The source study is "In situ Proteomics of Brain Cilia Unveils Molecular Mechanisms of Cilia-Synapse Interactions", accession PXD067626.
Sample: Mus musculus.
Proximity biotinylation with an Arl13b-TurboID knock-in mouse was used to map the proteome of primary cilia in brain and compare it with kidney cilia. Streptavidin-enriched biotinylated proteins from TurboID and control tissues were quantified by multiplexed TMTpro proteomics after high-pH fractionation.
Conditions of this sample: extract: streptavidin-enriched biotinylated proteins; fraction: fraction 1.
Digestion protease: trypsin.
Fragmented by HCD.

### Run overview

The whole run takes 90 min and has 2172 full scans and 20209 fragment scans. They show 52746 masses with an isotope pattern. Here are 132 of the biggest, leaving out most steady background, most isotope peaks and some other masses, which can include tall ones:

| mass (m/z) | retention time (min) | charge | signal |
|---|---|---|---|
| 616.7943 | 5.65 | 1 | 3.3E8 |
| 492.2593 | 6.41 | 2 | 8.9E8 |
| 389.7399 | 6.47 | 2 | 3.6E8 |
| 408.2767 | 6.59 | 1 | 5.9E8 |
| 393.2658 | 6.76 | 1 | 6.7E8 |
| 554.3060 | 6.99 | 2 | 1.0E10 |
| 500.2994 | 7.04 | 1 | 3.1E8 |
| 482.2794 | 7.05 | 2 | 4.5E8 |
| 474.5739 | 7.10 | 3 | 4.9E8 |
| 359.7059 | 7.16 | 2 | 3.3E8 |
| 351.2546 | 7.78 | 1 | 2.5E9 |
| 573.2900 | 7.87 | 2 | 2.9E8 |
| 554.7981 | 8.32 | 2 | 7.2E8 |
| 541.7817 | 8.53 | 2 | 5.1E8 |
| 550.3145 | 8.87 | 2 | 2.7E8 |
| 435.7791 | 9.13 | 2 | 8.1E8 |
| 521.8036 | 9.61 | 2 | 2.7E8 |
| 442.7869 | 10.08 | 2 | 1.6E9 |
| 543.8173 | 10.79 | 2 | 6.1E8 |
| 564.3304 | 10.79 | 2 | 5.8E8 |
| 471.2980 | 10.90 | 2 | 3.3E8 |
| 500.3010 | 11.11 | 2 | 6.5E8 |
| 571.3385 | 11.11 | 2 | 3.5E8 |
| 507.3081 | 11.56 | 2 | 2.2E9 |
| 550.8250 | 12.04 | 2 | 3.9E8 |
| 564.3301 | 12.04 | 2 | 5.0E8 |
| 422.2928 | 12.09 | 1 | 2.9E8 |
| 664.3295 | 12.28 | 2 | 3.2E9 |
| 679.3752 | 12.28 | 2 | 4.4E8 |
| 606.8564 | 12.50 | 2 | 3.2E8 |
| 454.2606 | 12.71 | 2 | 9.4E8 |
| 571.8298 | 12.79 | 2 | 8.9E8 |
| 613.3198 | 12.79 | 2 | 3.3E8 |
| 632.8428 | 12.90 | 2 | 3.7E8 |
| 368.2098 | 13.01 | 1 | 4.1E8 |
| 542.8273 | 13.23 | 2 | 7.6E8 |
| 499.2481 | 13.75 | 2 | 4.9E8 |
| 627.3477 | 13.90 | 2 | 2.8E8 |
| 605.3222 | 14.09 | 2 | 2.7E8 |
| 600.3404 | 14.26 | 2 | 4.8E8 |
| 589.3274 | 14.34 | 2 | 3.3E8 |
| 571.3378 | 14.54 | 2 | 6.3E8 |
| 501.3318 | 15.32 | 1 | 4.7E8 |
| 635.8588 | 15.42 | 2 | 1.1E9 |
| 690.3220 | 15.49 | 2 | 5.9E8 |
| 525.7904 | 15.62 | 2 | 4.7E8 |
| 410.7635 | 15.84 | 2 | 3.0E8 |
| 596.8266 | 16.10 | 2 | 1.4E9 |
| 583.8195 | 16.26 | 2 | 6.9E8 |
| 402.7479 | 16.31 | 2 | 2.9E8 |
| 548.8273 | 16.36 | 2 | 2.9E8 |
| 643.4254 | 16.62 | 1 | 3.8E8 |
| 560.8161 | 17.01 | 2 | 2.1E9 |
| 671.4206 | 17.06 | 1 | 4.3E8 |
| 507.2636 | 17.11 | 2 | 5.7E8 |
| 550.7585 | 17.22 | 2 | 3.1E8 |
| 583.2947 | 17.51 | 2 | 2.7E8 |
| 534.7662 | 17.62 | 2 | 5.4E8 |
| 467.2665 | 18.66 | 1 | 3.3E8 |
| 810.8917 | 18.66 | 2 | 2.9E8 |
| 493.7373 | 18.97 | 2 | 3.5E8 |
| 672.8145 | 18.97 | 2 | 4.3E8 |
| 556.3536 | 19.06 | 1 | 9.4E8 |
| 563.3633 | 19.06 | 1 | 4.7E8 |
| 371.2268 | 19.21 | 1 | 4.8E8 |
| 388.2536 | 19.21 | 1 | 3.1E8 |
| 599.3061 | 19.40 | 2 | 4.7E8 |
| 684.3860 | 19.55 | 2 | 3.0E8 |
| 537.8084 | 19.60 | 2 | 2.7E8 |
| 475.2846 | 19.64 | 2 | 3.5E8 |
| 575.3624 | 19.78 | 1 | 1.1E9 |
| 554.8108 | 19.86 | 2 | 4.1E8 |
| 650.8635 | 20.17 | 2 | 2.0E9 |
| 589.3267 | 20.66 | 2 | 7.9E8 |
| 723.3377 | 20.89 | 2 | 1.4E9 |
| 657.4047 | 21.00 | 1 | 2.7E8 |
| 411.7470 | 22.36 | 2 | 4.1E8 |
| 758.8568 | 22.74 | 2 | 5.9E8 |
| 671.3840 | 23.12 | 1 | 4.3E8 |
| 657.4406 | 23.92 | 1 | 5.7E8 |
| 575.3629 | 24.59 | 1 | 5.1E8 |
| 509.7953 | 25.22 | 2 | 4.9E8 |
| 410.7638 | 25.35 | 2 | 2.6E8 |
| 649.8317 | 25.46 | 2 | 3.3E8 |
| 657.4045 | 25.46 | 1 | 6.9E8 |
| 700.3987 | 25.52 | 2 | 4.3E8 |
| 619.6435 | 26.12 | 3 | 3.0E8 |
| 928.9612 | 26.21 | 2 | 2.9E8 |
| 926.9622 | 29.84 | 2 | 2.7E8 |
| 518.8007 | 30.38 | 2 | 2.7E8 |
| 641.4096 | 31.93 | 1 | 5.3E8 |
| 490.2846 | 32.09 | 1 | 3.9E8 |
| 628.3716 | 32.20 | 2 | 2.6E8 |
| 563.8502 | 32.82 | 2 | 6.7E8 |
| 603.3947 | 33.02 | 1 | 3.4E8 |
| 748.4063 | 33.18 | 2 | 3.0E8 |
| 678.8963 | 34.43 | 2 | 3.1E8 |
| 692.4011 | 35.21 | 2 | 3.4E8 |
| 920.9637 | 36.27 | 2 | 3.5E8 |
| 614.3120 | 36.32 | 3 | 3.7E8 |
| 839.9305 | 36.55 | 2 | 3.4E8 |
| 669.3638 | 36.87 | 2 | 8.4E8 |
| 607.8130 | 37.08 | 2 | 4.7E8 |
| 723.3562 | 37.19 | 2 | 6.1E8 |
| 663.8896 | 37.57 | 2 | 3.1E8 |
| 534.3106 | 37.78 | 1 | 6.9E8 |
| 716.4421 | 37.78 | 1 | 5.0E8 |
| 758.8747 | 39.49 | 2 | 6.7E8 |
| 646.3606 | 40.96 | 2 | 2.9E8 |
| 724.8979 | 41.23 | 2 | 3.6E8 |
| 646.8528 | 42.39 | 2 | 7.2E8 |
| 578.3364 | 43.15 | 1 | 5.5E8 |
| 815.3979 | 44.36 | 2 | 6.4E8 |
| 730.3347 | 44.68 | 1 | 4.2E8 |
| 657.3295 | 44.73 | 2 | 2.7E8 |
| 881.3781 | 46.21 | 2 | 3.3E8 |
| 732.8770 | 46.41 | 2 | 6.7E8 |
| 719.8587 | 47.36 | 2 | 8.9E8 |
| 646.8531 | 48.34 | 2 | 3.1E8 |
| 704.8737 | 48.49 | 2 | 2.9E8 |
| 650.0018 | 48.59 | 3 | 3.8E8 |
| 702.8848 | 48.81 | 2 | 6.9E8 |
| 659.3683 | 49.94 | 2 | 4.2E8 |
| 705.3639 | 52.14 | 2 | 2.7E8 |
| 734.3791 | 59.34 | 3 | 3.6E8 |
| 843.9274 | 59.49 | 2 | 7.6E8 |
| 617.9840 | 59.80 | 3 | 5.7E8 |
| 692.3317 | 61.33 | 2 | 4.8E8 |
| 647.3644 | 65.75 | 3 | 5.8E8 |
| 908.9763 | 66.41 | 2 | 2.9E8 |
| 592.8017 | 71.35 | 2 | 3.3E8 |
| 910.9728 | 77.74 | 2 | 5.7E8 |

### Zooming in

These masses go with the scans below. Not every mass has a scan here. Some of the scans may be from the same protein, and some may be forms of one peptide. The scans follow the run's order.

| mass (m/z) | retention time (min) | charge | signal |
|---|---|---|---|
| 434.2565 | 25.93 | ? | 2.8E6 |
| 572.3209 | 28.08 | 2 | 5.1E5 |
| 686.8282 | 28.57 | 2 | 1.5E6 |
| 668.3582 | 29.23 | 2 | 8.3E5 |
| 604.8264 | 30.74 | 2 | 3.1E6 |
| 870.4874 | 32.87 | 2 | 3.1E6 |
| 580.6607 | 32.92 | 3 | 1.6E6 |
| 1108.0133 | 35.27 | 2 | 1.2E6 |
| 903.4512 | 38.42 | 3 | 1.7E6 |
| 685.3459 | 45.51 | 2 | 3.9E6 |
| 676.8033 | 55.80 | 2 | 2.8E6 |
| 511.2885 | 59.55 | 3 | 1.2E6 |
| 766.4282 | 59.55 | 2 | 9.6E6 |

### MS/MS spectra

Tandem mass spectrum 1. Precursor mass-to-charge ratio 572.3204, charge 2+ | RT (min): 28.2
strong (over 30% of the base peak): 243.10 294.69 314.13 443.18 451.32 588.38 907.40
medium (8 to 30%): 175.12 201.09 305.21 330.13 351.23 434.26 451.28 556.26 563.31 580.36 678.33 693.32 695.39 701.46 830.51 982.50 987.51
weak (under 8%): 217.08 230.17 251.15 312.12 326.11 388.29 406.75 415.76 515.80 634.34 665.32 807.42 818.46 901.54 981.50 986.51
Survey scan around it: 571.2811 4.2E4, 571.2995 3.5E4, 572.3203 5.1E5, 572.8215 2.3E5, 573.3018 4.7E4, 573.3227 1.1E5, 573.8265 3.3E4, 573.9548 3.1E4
Fragment ions: 451.32 [y1], 588.38 [y2], 701.46 [y3], 830.51 [y4], 415.76 [y4++], 901.54 [y5], 451.28 [y5++], 515.80 [y6++], 243.10 [b2], 314.13 [b3], 443.18 [b4], 556.26 [b5], 693.32 [b6], 406.75 [y4-H2O++], 665.32 [a6], 563.31 [parent-H2O++], 201.09 [int. EA], 251.15 [int. LH], 312.12 [int. EAE-H2O], 330.13 [int. EAE], 305.21 [tag ion]
Ranking:
- (+42.01)-AEAELHK(+304.21), 0.50
- (+42.01)-AEAEIHK(+304.21), 0.50
I/L variants: identical fragment masses.
Source protein: Paralemmin-2 (Pakap, Q3UZT2)

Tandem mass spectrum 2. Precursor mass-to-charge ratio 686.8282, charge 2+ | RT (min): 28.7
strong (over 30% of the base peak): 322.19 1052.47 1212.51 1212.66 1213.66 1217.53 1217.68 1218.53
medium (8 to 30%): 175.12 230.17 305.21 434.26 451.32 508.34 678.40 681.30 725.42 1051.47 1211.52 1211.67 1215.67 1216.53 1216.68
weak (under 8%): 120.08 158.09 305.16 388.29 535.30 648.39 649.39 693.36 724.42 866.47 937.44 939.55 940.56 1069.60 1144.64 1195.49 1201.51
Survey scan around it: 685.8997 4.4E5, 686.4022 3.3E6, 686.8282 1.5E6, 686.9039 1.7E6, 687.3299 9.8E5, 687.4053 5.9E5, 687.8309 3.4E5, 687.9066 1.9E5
Fragment ions: none
Ranking: unknown

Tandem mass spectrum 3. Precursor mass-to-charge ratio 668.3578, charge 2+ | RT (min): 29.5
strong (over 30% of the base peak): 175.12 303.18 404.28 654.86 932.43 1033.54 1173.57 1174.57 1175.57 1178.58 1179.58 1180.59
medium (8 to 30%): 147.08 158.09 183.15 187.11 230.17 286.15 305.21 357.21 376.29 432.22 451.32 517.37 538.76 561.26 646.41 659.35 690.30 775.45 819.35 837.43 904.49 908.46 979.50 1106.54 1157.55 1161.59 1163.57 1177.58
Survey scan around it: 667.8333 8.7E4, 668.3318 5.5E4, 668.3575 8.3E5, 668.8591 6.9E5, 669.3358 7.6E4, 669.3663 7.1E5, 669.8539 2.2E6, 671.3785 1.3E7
Fragment ions: 175.12 [y1], 303.18 [y2], 432.22 [y3], 561.26 [y4], 690.30 [y5], 819.35 [y6], 932.43 [y7], 404.28 [b1], 517.37 [b2], 646.41 [b3], 775.45 [b4], 904.49 [b5], 1033.54 [b6], 1161.59 [b7], 158.09 [y1-NH3], 286.15 [y2-NH3], 376.29 [a1], 659.35 [parent-H2O++], 305.21 [tag ion]
Ranking:
- (+304.21)-VLEEEEQR, 0.99
Source protein: Caldesmon 1 (Cald1, E9QA15)

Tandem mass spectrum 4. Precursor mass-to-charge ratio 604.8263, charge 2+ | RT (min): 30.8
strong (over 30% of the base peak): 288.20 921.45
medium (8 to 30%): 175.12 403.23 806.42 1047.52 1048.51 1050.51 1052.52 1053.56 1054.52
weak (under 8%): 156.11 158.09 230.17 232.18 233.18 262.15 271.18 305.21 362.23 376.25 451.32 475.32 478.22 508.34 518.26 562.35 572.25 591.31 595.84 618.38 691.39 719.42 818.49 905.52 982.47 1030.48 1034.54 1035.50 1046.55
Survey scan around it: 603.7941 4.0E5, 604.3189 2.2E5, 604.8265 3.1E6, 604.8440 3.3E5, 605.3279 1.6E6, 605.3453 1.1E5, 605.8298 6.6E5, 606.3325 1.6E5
Fragment ions: 175.12 [y1], 288.20 [y2], 403.23 [y3], 518.26 [y4], 362.23 [b1], 475.32 [b2], 562.35 [b3], 691.39 [b4], 806.42 [b5], 921.45 [b6], 158.09 [y1-NH3], 271.18 [y2-NH3], 305.21 [tag ion]
Ranking:
- (+304.21)-GLSEDDIR, 0.99
Source protein: Atypical kinase COQ8B, mitochondrial (Coq8b, Q566J8)

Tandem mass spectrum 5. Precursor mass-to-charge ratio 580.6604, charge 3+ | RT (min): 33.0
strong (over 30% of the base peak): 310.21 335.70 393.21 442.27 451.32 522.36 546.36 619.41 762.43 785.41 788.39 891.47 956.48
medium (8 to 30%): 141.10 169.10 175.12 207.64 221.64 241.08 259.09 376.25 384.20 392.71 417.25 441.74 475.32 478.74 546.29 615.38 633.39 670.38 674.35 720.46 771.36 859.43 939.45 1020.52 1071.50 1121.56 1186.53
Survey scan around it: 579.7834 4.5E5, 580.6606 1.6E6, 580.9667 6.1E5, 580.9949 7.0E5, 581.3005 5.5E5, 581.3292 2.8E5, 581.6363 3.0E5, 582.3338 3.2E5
Fragment ions: 451.32 [y1], 522.36 [y2], 619.41 [y3], 310.21 [y3++], 720.46 [y4], 376.25 [b1], 475.32 [b2], 546.36 [b3], 633.39 [b4], 762.43 [b5], 891.47 [b6], 1020.52 [b7], 1121.56 [b8], 674.35 [y10-NH3++], 615.38 [b4-H2O], 141.10 [int. PA-CO], 169.10 [int. PA], 241.08 [int. EE-H2O], 259.09 [int. EE]
Ranking:
- (+304.21)-AVASEEETPAK(+304.21), 0.99
Source protein: Neurofilament heavy polypeptide (Nefh, P19246)

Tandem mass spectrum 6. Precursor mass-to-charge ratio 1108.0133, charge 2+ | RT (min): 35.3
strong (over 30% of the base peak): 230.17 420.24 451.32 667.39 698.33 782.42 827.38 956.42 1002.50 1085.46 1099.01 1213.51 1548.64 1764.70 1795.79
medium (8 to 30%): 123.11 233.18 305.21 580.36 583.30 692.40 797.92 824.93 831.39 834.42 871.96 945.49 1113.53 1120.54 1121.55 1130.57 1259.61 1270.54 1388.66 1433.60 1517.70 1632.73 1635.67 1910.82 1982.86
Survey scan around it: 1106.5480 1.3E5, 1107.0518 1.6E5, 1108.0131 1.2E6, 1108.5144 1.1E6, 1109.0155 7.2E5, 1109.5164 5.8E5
Fragment ions: 451.32 [y1], 580.36 [y2], 667.39 [y3], 782.42 [y4], 945.49 [y5], 1002.50 [y6], 1130.57 [y7], 1259.61 [y8], 1388.66 [y9], 1517.70 [y10], 1632.73 [y11], 1795.79 [y12], 420.24 [b1], 583.30 [b2], 698.33 [b3], 827.38 [b4], 956.42 [b5], 1085.46 [b6], 1213.51 [b7], 1270.54 [b8], 1433.60 [b9], 1548.64 [b10], 1635.67 [b11], 1764.70 [b12], 1113.53 [y7-NH3], 1099.01 [parent-H2O++], 305.21 [tag ion]
Ranking:
- (+304.21)-DYDEEEQGYDSEK(+304.21), 0.99
Source protein: Serine and arginine-rich splicing factor 11 (Srsf11, E9Q6E5)

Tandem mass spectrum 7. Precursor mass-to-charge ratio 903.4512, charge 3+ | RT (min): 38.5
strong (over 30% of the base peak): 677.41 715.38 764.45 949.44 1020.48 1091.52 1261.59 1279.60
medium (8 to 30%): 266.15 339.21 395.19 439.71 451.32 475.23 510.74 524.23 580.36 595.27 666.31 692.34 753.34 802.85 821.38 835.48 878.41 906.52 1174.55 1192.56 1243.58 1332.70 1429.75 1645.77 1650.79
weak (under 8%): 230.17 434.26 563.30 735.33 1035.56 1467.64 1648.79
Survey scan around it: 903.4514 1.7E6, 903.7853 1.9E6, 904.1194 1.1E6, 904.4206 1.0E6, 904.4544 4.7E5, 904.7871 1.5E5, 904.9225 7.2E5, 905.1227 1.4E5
Fragment ions: 451.32 [y1], 580.36 [y2], 677.41 [y3], 339.21 [y3++], 764.45 [y4], 835.48 [y5], 906.52 [y6], 1035.56 [y7], 1332.70 [y10], 1429.75 [y11], 715.38 [y11++], 434.26 [b1], 563.30 [b2], 692.34 [b3], 821.38 [b4], 878.41 [b5], 949.44 [b6], 1020.48 [b7], 1091.52 [b8], 1192.56 [b9], 1279.60 [b10], 1174.55 [b9-H2O], 1261.59 [b10-H2O], 266.15 [int. PPA], 395.19 [int. PPAE], 524.23 [int. PPAEE], 595.27 [int. PPAEEA]
Ranking:
- (+304.21)-EEEEGAAATSPPAEEAASPEK(+304.21), 0.99
Source protein: Neurofilament heavy polypeptide (Nefh, P19246)

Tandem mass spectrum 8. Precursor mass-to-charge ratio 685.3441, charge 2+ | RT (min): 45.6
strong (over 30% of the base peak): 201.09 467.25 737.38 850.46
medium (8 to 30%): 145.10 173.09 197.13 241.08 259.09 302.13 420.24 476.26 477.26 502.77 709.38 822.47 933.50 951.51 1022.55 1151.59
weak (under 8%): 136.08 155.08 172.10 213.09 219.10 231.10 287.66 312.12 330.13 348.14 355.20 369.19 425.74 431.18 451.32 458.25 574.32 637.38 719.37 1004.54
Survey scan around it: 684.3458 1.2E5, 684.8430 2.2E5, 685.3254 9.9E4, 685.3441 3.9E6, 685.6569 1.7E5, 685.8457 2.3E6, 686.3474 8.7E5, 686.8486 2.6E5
Fragment ions: 219.10 [y2], 348.14 [y3], 420.24 [b1], 477.26 [b2], 574.32 [b3], 737.38 [b4], 850.46 [b5], 951.51 [b6], 1022.55 [b7], 1151.59 [b8], 201.09 [y2-H2O], 330.13 [y3-H2O], 719.37 [b4-H2O], 933.50 [b6-H2O], 1004.54 [b7-H2O], 709.38 [a4], 822.47 [a5], 145.10 [int. TA-CO], 155.08 [int. GP], 173.09 [int. TA], 231.10 [int. EE-CO], 241.08 [int. EE-H2O], 259.09 [int. EE], 302.13 [int. TAE], 431.18 [int. TAEE], 136.08 [imm. Y]
Ranking:
- (+304.21)-DGPYITAEEA, 0.99
Source protein: Pre-mRNA-processing-splicing factor 8 (Prpf8, Q99PV0)

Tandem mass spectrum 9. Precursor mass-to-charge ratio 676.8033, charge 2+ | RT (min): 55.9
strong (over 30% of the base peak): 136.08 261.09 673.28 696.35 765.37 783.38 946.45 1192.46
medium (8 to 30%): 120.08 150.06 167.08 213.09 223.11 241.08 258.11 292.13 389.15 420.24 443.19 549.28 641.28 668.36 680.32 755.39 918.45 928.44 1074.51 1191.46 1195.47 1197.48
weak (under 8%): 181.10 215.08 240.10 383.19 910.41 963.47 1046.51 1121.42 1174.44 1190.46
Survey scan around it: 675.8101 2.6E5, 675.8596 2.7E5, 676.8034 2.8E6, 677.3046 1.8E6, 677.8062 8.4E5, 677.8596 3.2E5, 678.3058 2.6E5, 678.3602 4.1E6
Fragment ions: 150.06 [y1], 420.24 [b1], 549.28 [b2], 696.35 [b3], 783.38 [b4], 946.45 [b5], 1074.51 [b6], 261.09 [y2-H2O], 389.15 [y3-H2O], 765.37 [b4-H2O], 928.44 [b5-H2O], 668.36 [a3], 755.39 [a4], 918.45 [a5], 1046.51 [a6], 240.10 [int. QE-H2O], 258.11 [int. QE], 292.13 [int. YQ], 120.08 [imm. F], 136.08 [imm. Y]
Ranking:
- (+304.21)-DEFSYQEM, 0.99
Source protein: Spermidine synthase (Srm, Q64674)

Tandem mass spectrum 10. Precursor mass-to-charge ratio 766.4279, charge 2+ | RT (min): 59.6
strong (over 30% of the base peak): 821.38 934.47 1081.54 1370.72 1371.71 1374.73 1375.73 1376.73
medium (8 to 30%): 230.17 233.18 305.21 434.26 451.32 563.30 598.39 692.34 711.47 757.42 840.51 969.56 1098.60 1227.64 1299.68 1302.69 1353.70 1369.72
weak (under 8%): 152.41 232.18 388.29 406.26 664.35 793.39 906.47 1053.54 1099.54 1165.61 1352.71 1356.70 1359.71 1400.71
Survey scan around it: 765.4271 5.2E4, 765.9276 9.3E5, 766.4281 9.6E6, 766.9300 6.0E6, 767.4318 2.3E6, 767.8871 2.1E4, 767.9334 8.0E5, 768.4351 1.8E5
Fragment ions: 451.32 [y1], 598.39 [y2], 711.47 [y3], 840.51 [y4], 969.56 [y5], 1098.60 [y6], 434.26 [b1], 563.30 [b2], 692.34 [b3], 821.38 [b4], 934.47 [b5], 1081.54 [b6], 406.26 [a1], 664.35 [a3], 793.39 [a4], 906.47 [a5], 1053.54 [a6], 757.42 [parent-H2O++], 305.21 [tag ion]
Ranking:
- (+304.21)-EEEELFK(+304.21), 0.99
Source protein: Acyl-coenzyme A thioesterase 9, mitochondrial (Acot9, Q9R0X4)

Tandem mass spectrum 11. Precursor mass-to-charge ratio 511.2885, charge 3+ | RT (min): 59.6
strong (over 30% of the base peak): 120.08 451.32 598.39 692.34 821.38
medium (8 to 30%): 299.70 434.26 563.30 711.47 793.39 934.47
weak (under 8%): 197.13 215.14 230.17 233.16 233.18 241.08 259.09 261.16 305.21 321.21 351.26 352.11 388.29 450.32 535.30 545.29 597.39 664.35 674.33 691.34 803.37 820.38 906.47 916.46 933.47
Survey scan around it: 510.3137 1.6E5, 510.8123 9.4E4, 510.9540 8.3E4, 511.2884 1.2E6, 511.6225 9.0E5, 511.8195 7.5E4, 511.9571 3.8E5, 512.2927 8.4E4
The same neutral mass as scan 10, at another charge and at about the same time. Recurring here: scan 10's b1, b2, b3, b4, b5, y1, y2 and y3.
Fragment ions: 451.32 [y1], 598.39 [y2], 299.70 [y2++], 711.47 [y3], 434.26 [b1], 563.30 [b2], 692.34 [b3], 821.38 [b4], 934.47 [b5], 545.29 [b2-H2O], 674.33 [b3-H2O], 803.37 [b4-H2O], 916.46 [b5-H2O], 535.30 [a2], 664.35 [a3], 793.39 [a4], 906.47 [a5], 233.16 [int. LF-CO], 241.08 [int. EE-H2O], 259.09 [int. EE], 261.16 [int. LF], 120.08 [imm. F], 305.21 [tag ion]
Ranking:
- (+304.21)-EEEELFK(+304.21), 0.99
Source protein: Acyl-coenzyme A thioesterase 9, mitochondrial (Acot9, Q9R0X4)

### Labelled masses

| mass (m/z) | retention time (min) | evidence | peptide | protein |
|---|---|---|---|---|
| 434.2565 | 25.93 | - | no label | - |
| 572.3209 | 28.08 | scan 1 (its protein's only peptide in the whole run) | (+42.01)-AEAELHK(+304.21) (I or L uncertain) | Pakap (rests on one peptide) |
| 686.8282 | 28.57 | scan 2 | no label | - |
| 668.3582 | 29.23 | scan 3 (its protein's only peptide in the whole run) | (+304.21)-VLEEEEQR | Cald1 (rests on one peptide) |
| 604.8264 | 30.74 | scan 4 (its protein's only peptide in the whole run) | (+304.21)-GLSEDDIR | Coq8b (rests on one peptide) |
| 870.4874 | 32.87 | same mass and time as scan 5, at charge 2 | (+304.21)-AVASEEETPAK(+304.21) | Nefh |
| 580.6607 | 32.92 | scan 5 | (+304.21)-AVASEEETPAK(+304.21) | Nefh |
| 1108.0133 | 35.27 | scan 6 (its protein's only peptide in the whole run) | (+304.21)-DYDEEEQGYDSEK(+304.21) | Srsf11 (rests on one peptide) |
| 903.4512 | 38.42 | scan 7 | (+304.21)-EEEEGAAATSPPAEEAASPEK(+304.21) | Nefh |
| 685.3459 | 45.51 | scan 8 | (+304.21)-DGPYITAEEA | Prpf8 |
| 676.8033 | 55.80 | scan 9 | (+304.21)-DEFSYQEM | Srm |
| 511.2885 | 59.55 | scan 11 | (+304.21)-EEEELFK(+304.21) | Acot9 |
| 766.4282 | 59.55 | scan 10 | (+304.21)-EEEELFK(+304.21) | Acot9 |

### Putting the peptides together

- Scans 5 and 7: 2 peptides of Neurofilament heavy polypeptide (Nefh, P19246). These scans cover residues 491-511 and 962-972 of its 1090 residues.